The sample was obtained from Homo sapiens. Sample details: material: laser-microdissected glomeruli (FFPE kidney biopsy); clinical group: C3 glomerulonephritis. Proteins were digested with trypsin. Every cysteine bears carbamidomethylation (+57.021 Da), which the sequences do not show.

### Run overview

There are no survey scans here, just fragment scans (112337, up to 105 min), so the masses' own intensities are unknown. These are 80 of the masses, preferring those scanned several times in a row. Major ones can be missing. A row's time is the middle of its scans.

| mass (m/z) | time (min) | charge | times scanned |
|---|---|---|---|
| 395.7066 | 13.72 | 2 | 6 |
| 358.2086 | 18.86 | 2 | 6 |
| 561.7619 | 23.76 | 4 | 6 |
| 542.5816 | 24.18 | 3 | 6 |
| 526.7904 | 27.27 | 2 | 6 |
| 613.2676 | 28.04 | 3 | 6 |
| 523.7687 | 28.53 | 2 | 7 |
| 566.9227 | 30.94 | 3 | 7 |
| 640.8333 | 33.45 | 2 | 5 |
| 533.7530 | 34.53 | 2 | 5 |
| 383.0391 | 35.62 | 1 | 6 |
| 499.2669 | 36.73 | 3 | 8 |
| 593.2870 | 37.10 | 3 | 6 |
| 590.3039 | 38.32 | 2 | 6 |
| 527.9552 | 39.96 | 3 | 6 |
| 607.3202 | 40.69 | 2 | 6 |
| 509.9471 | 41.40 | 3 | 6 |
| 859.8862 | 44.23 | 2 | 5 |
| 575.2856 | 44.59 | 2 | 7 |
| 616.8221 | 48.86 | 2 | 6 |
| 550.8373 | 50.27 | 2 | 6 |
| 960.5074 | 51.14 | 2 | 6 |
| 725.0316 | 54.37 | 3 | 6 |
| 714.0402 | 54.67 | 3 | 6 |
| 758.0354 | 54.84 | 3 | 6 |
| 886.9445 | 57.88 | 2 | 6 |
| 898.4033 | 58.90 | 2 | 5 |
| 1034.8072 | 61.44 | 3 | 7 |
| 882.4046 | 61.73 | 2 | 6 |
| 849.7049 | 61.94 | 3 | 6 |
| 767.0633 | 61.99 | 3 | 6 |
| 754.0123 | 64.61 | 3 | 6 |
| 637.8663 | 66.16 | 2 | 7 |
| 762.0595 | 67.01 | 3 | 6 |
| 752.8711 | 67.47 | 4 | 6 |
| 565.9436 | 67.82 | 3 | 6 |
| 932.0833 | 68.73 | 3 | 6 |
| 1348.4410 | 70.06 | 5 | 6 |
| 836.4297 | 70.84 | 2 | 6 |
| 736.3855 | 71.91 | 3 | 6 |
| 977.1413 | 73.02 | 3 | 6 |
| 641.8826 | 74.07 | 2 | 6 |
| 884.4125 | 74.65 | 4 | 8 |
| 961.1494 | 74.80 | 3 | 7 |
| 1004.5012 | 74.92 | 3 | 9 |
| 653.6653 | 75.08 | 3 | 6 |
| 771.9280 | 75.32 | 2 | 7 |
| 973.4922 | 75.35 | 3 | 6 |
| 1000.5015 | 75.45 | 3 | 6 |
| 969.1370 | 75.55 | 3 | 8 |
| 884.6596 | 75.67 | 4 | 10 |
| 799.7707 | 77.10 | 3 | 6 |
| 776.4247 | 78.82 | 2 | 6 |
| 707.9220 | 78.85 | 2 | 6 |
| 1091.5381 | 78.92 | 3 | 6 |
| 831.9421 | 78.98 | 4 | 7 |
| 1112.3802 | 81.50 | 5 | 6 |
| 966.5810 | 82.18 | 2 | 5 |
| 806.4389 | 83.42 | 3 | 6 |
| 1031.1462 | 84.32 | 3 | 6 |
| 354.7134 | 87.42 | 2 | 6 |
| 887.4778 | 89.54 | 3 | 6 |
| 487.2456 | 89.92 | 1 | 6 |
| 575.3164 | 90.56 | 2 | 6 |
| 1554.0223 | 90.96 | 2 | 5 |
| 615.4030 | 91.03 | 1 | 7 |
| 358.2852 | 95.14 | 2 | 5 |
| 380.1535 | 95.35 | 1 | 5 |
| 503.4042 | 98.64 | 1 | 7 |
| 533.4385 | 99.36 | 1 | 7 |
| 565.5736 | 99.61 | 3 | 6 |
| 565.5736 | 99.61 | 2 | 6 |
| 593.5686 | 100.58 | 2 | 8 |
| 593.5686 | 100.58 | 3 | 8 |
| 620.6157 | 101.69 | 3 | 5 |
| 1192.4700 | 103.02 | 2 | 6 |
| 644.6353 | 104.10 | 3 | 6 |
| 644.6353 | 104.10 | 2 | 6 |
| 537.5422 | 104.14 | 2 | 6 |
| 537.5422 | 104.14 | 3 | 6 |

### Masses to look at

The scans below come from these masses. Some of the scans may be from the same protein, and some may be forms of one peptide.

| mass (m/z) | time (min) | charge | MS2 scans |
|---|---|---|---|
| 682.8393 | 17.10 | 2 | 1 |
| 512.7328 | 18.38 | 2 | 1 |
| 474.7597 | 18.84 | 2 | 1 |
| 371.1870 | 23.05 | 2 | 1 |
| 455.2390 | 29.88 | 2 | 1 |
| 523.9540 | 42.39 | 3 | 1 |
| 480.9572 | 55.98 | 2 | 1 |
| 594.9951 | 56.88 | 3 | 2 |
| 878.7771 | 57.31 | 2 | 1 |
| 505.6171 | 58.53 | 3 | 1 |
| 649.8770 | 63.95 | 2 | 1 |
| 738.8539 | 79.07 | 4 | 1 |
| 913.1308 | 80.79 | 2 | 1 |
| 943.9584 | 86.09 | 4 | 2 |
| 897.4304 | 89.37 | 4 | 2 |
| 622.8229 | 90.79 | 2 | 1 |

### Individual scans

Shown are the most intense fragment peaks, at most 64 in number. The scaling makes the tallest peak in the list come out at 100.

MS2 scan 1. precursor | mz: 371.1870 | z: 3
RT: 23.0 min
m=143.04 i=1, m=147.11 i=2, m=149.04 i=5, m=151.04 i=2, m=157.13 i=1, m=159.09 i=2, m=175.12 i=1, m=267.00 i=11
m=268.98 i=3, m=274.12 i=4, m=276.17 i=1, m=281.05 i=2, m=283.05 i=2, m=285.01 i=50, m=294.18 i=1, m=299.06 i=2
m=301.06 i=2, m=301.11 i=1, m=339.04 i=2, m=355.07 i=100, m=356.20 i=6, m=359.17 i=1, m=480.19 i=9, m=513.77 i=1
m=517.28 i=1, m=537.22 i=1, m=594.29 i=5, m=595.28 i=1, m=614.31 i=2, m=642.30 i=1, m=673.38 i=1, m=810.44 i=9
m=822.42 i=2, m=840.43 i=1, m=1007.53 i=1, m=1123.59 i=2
Proposed sequence: DWHRPCLK
Certainty: 0.90
From: Cysteine-rich protein 1 (CRIP1, P50238)
Assigned peaks: 147.11 (y(1)), 159.09 (imm(W)), 274.12 (a(2)), 517.28 (y(4)), 595.28 (b(4)), 673.38 (y(5)), 810.44 (y(6))

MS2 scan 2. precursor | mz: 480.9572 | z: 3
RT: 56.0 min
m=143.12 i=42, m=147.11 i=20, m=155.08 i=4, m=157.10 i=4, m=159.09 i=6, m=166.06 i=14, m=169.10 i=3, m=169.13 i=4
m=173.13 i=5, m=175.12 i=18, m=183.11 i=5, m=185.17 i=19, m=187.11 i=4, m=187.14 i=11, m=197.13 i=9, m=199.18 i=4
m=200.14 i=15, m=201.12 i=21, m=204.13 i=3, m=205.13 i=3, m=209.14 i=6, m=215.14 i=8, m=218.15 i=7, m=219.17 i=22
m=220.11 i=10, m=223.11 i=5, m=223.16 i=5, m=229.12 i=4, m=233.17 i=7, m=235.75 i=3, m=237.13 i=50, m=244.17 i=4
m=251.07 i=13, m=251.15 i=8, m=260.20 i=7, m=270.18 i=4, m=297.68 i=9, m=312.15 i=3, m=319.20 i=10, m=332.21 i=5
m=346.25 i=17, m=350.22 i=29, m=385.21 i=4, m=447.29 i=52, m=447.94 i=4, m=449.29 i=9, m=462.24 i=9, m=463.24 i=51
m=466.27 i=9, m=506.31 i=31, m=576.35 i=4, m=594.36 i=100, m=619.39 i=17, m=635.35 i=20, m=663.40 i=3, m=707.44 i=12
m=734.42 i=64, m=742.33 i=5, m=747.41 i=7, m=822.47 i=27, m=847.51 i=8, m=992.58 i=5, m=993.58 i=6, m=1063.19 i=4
Proposed sequence: VHLVGIDIFTGK(+14.02)K
Certainty: 0.80
Other contenders: VHLVGIDIFTGKK(+14.02), probability 0.10
Too few site-determining ions to place the modification firmly.
From: Eukaryotic translation initiation factor 5A-1 (EIF5A, P63241) (or a close relative)
Assigned peaks (first sequence): 147.11 (y(1)), 157.10 (internal VG), 200.14 (internal GK(+14.02)), 201.12 (internal ID-CO), 209.14 (a(2)), 223.16 (internal HL-CO), 229.12 (internal ID), 237.13 (b(2)), 251.15 (internal HL), 270.18 (internal LVG), 297.68 (y(5)++), 332.21 (b(3)-H2O), 346.25 (y(3)), 350.22 (b(3)), 385.21 (internal VGID), 447.29 (y(4)), 449.29 (b(4)), 506.31 (b(5)), 576.35 (y(5)-H2O), 594.36 (y(5)), 619.39 (b(6)), 707.44 (y(6)), 734.42 (b(7)), 822.47 (y(7)), 847.51 (b(8)), 992.58 (y(9)), 993.58 (y(9) iso1)

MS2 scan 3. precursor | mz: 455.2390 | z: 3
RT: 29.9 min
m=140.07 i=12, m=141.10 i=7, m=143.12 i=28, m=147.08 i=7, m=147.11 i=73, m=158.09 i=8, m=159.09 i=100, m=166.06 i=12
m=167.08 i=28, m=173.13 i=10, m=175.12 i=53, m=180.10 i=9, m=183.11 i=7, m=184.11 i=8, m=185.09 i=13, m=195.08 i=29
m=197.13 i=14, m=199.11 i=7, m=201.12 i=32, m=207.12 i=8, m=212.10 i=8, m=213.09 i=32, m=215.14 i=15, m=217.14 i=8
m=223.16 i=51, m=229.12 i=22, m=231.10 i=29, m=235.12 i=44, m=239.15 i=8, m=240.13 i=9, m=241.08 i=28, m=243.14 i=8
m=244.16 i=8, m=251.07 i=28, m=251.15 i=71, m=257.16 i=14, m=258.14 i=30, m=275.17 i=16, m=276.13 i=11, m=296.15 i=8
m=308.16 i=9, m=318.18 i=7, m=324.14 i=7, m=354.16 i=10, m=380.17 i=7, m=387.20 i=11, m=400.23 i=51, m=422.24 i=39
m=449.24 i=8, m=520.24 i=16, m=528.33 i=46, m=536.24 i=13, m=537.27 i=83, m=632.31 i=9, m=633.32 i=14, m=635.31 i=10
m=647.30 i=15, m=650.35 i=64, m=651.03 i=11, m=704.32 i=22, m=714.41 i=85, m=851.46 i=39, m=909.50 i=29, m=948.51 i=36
Proposed sequence: QTWPHWKGPAR
Certainty: 0.99
From: Unconventional myosin-Ib (MYO1B, O43795)
Assigned peaks: 158.09 (y(1)-NH3), 159.09 (imm(W)), 175.12 (y(1)), 212.10 (b(2)-H2O), 213.09 (b(2)-NH3), 400.23 (y(4)), 449.24 (p-H2O+++), 528.33 (y(5)), 714.41 (y(6)), 851.46 (y(7)), 948.51 (y(8))

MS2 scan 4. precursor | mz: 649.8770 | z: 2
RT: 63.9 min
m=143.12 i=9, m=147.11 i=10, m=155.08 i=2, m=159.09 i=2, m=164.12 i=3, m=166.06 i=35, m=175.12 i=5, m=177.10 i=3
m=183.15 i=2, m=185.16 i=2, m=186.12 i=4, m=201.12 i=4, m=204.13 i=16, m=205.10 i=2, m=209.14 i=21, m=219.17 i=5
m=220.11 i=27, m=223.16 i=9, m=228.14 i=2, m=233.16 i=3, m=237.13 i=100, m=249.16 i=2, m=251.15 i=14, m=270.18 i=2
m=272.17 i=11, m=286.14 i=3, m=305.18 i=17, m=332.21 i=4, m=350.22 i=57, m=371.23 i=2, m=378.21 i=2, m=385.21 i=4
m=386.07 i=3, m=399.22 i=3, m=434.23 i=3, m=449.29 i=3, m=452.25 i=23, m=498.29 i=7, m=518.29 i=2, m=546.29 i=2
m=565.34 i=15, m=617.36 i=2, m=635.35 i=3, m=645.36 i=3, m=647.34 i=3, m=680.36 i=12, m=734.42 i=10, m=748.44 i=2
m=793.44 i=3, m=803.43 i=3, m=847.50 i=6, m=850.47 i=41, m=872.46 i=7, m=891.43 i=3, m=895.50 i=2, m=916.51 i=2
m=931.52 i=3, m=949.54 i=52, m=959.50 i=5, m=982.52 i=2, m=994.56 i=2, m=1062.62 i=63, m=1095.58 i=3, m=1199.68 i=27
Proposed sequence: VHLVGIDIFTGK
Certainty: 0.99
From: Eukaryotic translation initiation factor 5A-1 (EIF5A, P63241) (or a close relative)
Assigned peaks: 147.11 (y(1)), 186.12 (y(2)-H2O), 204.13 (y(2)), 209.14 (a(2)), 223.16 (internal HL-CO), 237.13 (b(2)), 251.15 (internal HL), 270.18 (internal LVG), 286.14 (internal GID), 305.18 (y(3)), 332.21 (b(3)-H2O), 350.22 (b(3)), 385.21 (internal VGID), 399.22 (internal GIDI), 449.29 (b(4)), 452.25 (y(4)), 565.34 (y(5)), 680.36 (y(6)), 734.42 (b(7)), 847.50 (b(8)), 850.47 (y(8)), 931.52 (y(9)-H2O), 949.54 (y(9)), 994.56 (b(9)), 1062.62 (y(10)), 1199.68 (y(11))

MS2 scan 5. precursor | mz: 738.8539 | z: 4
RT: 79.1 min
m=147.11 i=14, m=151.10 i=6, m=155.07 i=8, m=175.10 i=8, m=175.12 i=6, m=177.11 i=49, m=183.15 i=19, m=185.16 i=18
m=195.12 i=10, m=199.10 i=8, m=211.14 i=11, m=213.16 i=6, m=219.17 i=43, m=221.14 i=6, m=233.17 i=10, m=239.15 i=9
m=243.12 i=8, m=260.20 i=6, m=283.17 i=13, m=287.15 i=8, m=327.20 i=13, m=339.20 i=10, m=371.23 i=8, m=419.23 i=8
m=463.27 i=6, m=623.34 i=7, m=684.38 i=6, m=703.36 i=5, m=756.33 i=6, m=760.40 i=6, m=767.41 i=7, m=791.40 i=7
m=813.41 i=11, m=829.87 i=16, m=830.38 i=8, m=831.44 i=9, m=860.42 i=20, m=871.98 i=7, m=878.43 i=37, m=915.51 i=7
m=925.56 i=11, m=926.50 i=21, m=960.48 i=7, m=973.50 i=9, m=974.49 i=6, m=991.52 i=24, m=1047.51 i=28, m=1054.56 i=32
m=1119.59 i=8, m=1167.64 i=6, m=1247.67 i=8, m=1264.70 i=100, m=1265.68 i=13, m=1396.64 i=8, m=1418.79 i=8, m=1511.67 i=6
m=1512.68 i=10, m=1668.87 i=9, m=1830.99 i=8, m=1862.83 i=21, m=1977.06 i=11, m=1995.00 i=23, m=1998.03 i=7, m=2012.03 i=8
Proposed sequence: no confident match

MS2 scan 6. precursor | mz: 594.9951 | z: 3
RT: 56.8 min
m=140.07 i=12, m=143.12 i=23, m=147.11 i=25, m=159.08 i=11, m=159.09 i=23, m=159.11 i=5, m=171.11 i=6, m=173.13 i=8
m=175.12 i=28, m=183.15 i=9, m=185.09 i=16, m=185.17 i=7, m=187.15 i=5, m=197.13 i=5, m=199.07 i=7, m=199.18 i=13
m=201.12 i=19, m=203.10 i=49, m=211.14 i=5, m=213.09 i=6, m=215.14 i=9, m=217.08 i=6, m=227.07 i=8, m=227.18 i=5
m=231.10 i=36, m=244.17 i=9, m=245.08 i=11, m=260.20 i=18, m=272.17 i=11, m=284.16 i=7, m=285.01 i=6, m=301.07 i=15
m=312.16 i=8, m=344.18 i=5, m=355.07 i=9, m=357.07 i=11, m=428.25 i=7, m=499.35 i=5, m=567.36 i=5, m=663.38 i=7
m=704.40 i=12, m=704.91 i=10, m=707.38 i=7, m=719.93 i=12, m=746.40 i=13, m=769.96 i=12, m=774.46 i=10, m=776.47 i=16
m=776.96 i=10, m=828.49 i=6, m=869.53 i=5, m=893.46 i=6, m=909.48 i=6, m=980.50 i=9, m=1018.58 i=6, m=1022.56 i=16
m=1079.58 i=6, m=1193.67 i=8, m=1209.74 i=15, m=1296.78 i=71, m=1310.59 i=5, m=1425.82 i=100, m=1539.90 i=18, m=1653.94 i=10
Proposed sequence: EDIESNLLRPTGVALR
Certainty: 0.90
From: Dysferlin (DYSF, O75923)
Assigned peaks: 175.12 (y(1)), 217.08 (a(2)), 227.07 (b(2)-H2O), 245.08 (b(2)), 428.25 (internal SNLL), 704.40 (y(13)-H2O++), 769.96 (y(14)++), 869.53 (y(8)), 1209.74 (y(11)), 1296.78 (y(12)), 1425.82 (y(13)), 1653.94 (y(15))

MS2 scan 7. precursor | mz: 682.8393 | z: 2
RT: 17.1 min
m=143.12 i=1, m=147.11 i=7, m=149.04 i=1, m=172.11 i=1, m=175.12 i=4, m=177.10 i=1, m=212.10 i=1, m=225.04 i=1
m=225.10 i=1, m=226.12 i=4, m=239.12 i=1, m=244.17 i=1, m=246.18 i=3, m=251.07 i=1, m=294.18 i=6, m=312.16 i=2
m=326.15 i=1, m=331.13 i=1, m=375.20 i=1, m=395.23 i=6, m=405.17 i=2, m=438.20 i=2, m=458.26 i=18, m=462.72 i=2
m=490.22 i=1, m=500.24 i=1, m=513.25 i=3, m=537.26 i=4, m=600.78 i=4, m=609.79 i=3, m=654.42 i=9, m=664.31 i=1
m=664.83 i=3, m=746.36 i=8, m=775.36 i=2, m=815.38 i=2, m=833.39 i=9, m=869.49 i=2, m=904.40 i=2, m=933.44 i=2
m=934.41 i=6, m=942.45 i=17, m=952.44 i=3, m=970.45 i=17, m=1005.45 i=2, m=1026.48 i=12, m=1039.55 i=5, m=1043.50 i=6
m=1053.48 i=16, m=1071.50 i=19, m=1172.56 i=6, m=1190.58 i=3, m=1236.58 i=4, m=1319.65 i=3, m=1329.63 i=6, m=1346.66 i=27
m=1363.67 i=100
Proposed sequence: GFGR(+14.02)GGAESHTFK
Certainty: 0.80
From: Cysteine-rich protein 1 (CRIP1, P50238), if the peptide is right
Assigned peaks: 147.11 (y(1)), 177.10 (a(2)), 294.18 (y(2)), 326.15 (internal SHT), 395.23 (y(3)), 600.78 (b(12)-H2O++), 609.79 (b(12)++), 746.36 (b(8)), 815.38 (b(9)-H2O), 833.39 (b(9)), 933.44 (y(9)), 942.45 (a(10)), 952.44 (b(10)-H2O), 970.45 (b(10)), 1043.50 (a(11)), 1053.48 (b(11)-H2O), 1071.50 (b(11))

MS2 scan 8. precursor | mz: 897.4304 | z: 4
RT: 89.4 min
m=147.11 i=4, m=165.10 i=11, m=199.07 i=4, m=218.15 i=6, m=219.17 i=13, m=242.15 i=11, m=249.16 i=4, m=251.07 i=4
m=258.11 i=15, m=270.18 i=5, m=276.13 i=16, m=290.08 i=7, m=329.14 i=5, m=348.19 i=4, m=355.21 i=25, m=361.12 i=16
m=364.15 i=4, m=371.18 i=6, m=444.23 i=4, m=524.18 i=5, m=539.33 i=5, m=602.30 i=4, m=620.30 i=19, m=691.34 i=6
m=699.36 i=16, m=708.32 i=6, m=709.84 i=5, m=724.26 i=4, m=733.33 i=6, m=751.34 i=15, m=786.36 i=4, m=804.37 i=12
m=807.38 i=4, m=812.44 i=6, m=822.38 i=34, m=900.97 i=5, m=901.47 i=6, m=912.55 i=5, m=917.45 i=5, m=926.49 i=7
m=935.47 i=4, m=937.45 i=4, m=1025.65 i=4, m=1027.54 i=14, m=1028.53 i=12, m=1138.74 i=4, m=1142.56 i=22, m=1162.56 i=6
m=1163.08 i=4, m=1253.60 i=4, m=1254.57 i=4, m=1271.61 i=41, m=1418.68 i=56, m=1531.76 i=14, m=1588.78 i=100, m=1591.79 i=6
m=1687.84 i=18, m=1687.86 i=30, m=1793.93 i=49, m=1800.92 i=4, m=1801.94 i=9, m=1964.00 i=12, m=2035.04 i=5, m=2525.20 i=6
Proposed sequence: FQSSAVMALQEACEAYLVGLFEDTNLCAIHAK
Certainty: 0.99
From: Histone H3.1 (H3C1, P68431)
Assigned peaks: 147.11 (y(1)), 218.15 (y(2)), 242.15 (internal LQ), 258.11 (internal QE), 270.18 (internal LVG), 276.13 (b(2)), 290.08 (internal CE), 329.14 (internal QEA), 348.19 (internal AYL), 355.21 (y(3)), 361.12 (internal EAC), 444.23 (internal MALQ), 524.18 (internal CEAY), 539.33 (y(5)), 602.30 (b(6)-H2O), 620.30 (b(6)), 699.36 (y(6)), 709.84 (y(12)++), 733.33 (b(7)-H2O), 751.34 (b(7)), 804.37 (b(8)-H2O), 812.44 (y(7)), 822.38 (b(8)), 900.97 (y(16)++), 917.45 (b(9)-H2O), 926.49 (y(8)), 935.47 (b(9)), 1027.54 (y(9)), 1142.56 (y(10)), 1162.56 (y(20)++), 1253.60 (y(11)-H2O), 1254.57 (y(11)-NH3), 1271.61 (y(11)), 1418.68 (y(12)), 1531.76 (y(13)), 1588.78 (y(14)), 1687.84 (y(15)), 1800.92 (y(16)), 1964.00 (y(17)), 2035.04 (y(18))

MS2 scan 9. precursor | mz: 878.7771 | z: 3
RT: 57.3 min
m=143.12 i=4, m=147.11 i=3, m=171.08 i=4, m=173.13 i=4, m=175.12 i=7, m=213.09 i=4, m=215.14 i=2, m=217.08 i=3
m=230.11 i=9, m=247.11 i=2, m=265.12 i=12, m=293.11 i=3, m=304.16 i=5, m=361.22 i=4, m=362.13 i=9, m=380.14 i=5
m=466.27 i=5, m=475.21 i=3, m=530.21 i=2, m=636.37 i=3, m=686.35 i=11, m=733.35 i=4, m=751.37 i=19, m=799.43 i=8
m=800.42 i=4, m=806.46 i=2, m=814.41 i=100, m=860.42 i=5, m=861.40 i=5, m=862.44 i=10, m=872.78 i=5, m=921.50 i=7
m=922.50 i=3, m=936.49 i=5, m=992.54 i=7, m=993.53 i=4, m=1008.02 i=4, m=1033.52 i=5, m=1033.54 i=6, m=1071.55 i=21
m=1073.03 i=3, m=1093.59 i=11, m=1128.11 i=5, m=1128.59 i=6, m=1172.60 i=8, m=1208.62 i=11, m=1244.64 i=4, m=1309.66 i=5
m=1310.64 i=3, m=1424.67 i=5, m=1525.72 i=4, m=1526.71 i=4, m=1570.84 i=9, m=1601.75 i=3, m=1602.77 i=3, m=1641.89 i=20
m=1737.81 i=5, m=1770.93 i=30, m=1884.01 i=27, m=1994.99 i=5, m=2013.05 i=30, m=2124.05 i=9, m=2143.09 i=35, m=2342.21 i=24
Proposed sequence: EYSIEEIEAGRIPNPHLGPVEER
Certainty: 0.99
From: Dysferlin (DYSF, O75923)
Assigned peaks: 175.12 (y(1)), 265.12 (a(2)), 293.11 (b(2)), 304.16 (y(2)), 362.13 (b(3)-H2O), 380.14 (b(3)), 475.21 (b(4)-H2O), 686.35 (y(6)), 799.43 (y(7)), 872.78 (p-H2O+++), 936.49 (y(8)), 1033.54 (y(9)), 1071.55 (y(19)++), 1128.11 (y(20)++), 1244.64 (y(11)), 1570.84 (y(14)), 1641.89 (y(15)), 1770.93 (y(16)), 1884.01 (y(17)), 2013.05 (y(18)), 2342.21 (y(21))

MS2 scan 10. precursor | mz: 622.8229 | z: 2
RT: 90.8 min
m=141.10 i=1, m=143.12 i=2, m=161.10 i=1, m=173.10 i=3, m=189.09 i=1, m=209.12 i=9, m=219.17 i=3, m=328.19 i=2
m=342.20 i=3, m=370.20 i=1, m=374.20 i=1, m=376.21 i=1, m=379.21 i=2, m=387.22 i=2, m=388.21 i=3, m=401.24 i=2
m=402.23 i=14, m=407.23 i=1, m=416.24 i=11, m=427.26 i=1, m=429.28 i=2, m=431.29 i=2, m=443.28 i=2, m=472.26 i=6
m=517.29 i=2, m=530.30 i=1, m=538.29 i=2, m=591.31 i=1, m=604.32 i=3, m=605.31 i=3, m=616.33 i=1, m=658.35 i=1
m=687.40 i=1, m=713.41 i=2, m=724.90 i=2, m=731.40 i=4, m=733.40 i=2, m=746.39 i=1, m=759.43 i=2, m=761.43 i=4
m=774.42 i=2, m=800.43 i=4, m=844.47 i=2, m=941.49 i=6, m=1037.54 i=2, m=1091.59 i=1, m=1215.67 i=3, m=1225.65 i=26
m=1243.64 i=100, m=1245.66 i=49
Proposed sequence: unidentified

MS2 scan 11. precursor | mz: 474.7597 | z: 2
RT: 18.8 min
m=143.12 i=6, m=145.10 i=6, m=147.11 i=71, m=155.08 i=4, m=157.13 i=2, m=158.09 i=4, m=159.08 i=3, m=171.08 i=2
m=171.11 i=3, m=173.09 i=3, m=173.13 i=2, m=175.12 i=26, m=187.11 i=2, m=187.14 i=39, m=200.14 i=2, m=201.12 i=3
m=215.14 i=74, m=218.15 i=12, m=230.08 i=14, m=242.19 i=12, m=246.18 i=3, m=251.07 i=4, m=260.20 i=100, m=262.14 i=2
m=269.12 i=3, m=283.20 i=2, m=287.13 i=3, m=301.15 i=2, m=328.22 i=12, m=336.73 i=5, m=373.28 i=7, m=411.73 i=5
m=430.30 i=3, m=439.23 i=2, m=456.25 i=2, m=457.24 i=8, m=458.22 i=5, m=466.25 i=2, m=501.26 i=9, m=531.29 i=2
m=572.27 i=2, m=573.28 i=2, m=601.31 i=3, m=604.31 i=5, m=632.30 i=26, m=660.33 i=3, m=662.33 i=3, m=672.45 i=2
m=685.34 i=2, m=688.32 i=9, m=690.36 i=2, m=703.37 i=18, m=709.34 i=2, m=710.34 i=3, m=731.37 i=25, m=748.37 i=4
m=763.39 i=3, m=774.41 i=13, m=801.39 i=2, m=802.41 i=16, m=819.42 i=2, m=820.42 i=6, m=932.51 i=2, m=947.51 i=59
Proposed sequence: NRVMMVAK
Certainty: 0.50
From: Protein disulfide-isomerase A3 (PDIA3, P30101), if the peptide is right
Assigned peaks: 147.11 (y(1)), 200.14 (y(2)-H2O), 201.12 (y(2)-NH3), 218.15 (y(2)), 466.25 (p-NH3++), 501.26 (b(4)), 604.31 (a(5)), 632.30 (b(5)), 703.37 (a(6)), 731.37 (b(6)), 774.41 (a(7)), 802.41 (b(7))

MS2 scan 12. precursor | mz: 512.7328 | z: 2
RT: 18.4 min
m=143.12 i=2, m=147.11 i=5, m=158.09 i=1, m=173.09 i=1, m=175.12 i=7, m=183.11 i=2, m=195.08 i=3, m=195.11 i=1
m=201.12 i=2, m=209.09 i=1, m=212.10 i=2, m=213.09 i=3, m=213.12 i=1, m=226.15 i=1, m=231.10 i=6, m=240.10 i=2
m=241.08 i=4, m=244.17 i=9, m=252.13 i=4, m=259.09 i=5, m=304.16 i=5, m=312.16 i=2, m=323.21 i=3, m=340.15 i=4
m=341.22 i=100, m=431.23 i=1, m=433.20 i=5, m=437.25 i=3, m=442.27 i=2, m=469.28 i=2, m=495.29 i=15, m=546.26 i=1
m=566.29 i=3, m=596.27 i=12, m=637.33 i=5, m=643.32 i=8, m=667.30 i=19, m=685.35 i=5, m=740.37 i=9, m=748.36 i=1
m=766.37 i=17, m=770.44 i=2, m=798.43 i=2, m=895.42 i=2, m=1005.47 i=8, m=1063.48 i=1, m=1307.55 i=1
Proposed sequence: EEVAYEER
Certainty: 0.99
From: Heme-binding protein 1 (HEBP1, Q9NRV9)
Assigned peaks: 158.09 (y(1)-NH3), 175.12 (y(1)), 231.10 (a(2)), 241.08 (b(2)-H2O), 259.09 (b(2)), 304.16 (y(2)), 340.15 (b(3)-H2O), 433.20 (y(3)), 596.27 (y(4)), 667.30 (y(5)), 748.36 (y(6)-H2O), 766.37 (y(6)), 895.42 (y(7))

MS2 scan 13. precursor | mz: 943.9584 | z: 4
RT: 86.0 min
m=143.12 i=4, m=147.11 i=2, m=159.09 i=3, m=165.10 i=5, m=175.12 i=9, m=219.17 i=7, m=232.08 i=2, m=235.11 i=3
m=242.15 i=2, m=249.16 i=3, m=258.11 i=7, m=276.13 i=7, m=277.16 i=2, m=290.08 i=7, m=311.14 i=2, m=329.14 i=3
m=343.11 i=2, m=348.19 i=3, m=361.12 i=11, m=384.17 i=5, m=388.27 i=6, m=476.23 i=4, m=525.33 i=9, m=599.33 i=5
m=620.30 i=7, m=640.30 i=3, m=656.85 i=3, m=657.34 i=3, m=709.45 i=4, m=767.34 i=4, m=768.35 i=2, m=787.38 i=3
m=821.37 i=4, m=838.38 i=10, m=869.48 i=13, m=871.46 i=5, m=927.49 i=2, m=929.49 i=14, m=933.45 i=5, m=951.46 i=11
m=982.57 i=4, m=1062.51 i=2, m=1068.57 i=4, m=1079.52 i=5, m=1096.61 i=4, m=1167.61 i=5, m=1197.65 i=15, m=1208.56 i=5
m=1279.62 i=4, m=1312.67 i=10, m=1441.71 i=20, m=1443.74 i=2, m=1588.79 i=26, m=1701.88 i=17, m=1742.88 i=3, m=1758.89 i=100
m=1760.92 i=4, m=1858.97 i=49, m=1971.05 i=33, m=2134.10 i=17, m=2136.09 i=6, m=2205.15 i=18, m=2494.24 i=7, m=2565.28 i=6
Proposed sequence: FQSSAVM(+15.99)ALQEACEAYLVGLFEDTNLCAIHAK(+14.02)R
Certainty: 0.90
From: Histone H3.1 (H3C1, P68431)
Assigned peaks: 175.12 (y(1)), 232.08 (internal AC), 235.11 (internal AY), 242.15 (internal LQ), 249.16 (internal YL-CO), 258.11 (internal QE), 276.13 (b(2)), 277.16 (internal YL), 290.08 (internal CE), 329.14 (internal QEA), 343.11 (internal EAC-H2O), 348.19 (internal AYL), 361.12 (internal EAC), 388.27 (y(3)), 525.33 (y(4)), 599.33 (y(10)++), 620.30 (b(6)), 656.85 (y(11)++), 709.45 (y(6)), 767.34 (b(7)), 838.38 (b(8)), 869.48 (y(7)), 929.49 (y(16)++), 933.45 (b(9)-H2O), 951.46 (b(9)), 982.57 (y(8)), 1062.51 (b(10)-NH3), 1079.52 (b(10)), 1096.61 (y(9)), 1167.61 (y(20)++), 1197.65 (y(10)), 1208.56 (b(11)), 1312.67 (y(11)), 1441.71 (y(12)), 1588.79 (y(13)), 1701.88 (y(14)), 1758.89 (y(15)), 1971.05 (y(17)), 2134.10 (y(18)), 2205.15 (y(19)), 2494.24 (y(21)), 2565.28 (y(22))

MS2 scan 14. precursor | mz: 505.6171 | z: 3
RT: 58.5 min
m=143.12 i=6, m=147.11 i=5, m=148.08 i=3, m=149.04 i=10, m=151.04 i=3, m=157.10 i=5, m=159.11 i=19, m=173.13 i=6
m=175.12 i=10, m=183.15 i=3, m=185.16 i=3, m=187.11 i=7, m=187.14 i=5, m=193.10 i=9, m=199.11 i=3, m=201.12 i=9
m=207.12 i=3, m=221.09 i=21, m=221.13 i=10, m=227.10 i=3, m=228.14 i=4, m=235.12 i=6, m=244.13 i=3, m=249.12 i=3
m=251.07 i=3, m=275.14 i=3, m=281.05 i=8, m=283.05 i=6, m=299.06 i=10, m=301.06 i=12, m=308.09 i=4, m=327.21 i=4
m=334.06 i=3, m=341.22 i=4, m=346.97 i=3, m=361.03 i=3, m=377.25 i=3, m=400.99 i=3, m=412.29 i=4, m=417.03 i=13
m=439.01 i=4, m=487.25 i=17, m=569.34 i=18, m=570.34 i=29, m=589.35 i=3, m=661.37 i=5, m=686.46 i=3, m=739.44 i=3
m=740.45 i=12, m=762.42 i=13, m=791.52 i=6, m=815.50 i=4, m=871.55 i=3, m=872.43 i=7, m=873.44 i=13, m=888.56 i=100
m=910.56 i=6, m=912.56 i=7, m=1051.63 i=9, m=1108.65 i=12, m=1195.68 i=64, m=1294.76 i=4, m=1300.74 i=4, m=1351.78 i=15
Proposed sequence: YGVSGYPTLK(+14.02)IFR
Certainty: 0.85
From: Protein disulfide-isomerase A3 (PDIA3, P30101)
Assigned peaks: 157.10 (internal GV), 159.11 (internal VS-CO), 175.12 (y(1)), 187.11 (internal VS), 193.10 (a(2)), 199.11 (internal PT), 221.09 (b(2)), 244.13 (internal GVS), 589.35 (y(10)-H2O++), 791.52 (y(6)), 871.55 (y(7)-NH3), 888.56 (y(7)), 1051.63 (y(8)), 1108.65 (y(9)), 1195.68 (y(10)), 1294.76 (y(11)), 1351.78 (y(12))

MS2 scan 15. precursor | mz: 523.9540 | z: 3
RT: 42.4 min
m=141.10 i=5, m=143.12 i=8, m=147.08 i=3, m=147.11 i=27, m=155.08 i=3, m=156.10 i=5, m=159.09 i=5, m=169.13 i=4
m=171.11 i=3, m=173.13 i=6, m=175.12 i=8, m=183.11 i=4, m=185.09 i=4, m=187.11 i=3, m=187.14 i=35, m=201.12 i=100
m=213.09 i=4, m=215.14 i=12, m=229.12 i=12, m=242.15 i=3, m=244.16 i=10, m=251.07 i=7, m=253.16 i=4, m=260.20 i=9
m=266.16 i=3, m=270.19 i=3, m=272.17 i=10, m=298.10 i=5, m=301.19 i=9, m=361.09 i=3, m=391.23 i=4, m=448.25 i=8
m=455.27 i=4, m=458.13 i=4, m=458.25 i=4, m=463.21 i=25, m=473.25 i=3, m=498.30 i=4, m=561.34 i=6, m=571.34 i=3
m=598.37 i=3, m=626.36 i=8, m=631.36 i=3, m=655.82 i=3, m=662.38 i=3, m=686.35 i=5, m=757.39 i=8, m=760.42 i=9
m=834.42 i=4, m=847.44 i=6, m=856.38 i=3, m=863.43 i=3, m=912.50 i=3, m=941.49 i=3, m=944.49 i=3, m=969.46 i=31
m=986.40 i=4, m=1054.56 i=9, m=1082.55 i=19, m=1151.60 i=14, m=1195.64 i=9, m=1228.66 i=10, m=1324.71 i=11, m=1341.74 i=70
Proposed sequence: DIIRQPSEEEIIK
Certainty: 0.99
From: Astrocytic phosphoprotein PEA-15 (PEA15, Q15121)
Assigned peaks: 147.11 (y(1)), 185.09 (internal PS), 187.14 (y(3)++), 201.12 (a(2)), 229.12 (b(2)), 260.20 (y(2)), 270.19 (internal IR), 498.30 (b(4)), 598.37 (a(5)), 626.36 (b(5)), 631.36 (y(5)), 847.44 (y(7)), 944.49 (y(8)), 1228.66 (y(10)), 1324.71 (y(11)-NH3), 1341.74 (y(11))

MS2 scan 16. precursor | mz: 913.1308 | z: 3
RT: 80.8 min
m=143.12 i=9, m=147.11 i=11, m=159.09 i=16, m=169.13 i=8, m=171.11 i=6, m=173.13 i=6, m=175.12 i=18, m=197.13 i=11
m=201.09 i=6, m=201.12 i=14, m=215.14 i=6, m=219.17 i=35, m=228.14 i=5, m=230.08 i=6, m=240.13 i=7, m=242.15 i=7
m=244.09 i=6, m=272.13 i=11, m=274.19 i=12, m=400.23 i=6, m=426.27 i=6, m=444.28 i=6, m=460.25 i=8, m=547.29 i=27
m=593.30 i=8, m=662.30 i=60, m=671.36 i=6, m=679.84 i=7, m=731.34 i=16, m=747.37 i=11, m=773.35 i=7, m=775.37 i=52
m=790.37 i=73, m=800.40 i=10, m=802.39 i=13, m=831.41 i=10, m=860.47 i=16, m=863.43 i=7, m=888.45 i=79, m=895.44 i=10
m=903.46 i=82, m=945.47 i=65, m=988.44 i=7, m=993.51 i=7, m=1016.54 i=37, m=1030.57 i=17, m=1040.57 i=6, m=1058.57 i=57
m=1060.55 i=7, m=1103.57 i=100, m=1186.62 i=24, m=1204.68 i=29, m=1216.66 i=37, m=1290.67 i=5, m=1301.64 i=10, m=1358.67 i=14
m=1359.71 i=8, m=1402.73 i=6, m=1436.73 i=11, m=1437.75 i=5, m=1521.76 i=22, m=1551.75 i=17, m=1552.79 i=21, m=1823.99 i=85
Proposed sequence: RN(+0.98)DFQLIGIQDGYLSLLQDSGEVR
Certainty: 0.80
Other contenders: RNDFQ(+0.98)LIGIQDGYLSLLQDSGEVR, probability 0.10
Too few site-determining ions to place the modification firmly.
From: Eukaryotic translation initiation factor 5A-1 (EIF5A, P63241)
Assigned peaks (first sequence): 143.12 (internal IG-CO), 171.11 (internal IG), 173.13 (internal LS-CO), 175.12 (y(1)), 201.12 (internal LS), 242.15 (internal QL), 244.09 (internal QD), 272.13 (b(2)), 274.19 (y(2)), 460.25 (y(4)), 547.29 (y(5)), 662.30 (b(5)), 679.84 (b(12)++), 747.37 (a(6)), 773.35 (y(7)-NH3), 775.37 (b(6)), 790.37 (y(7)), 831.41 (y(15)-H2O++), 888.45 (b(7)), 903.46 (y(8)), 945.47 (b(8)), 1016.54 (y(9)), 1030.57 (a(9)), 1040.57 (b(9)-H2O), 1058.57 (b(9)), 1103.57 (y(10)), 1186.62 (b(10)), 1216.66 (y(11)), 1301.64 (b(11)), 1358.67 (b(12)), 1436.73 (y(13)), 1521.76 (b(13)), 1551.75 (y(14))

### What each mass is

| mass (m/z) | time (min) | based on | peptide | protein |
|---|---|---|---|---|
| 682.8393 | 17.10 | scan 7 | GFGR(+14.02)GGAESHTFK (uncertain) | CRIP1, if the peptide is right |
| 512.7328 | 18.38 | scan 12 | EEVAYEER | HEBP1 |
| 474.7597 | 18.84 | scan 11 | NRVMMVAK (only a guess) | PDIA3, if the peptide is right |
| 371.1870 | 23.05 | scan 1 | DWHRPCLK | CRIP1 |
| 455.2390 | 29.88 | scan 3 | QTWPHWKGPAR | MYO1B |
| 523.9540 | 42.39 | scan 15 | DIIRQPSEEEIIK | PEA15 |
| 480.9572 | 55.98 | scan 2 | VHLVGIDIFTGK(+14.02)K (site uncertain) | EIF5A (or a close relative) |
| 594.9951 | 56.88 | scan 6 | EDIESNLLRPTGVALR | DYSF |
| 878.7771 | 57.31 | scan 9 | EYSIEEIEAGRIPNPHLGPVEER | DYSF |
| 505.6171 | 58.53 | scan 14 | YGVSGYPTLK(+14.02)IFR | PDIA3 |
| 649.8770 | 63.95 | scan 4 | VHLVGIDIFTGK | EIF5A (or a close relative) |
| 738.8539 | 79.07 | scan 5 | unlabelled | - |
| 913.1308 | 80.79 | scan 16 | RN(+0.98)DFQLIGIQDGYLSLLQDSGEVR (site uncertain) | EIF5A |
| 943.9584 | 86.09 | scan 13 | FQSSAVM(+15.99)ALQEACEAYLVGLFEDTNLCAIHAK(+14.02)R | H3C1 |
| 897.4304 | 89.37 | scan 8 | FQSSAVMALQEACEAYLVGLFEDTNLCAIHAK | H3C1 |
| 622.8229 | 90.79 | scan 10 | unlabelled | - |

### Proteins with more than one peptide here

- Scans 2, 4 and 16: 3 peptides of Eukaryotic translation initiation factor 5A-1 (EIF5A, P63241). These scans cover residues 56-68 and 86-109 of its 154 residues. 2 of the peptides could also come from a close relative.
- Scans 6 and 9: 2 peptides of Dysferlin (DYSF, O75923). These scans cover residues 362-377 and 1727-1749 of its 2080 residues.
- Scans 8 and 13: 2 peptides of Histone H3.1 (H3C1, P68431). These scans cover residues 85-117 of its 136 residues.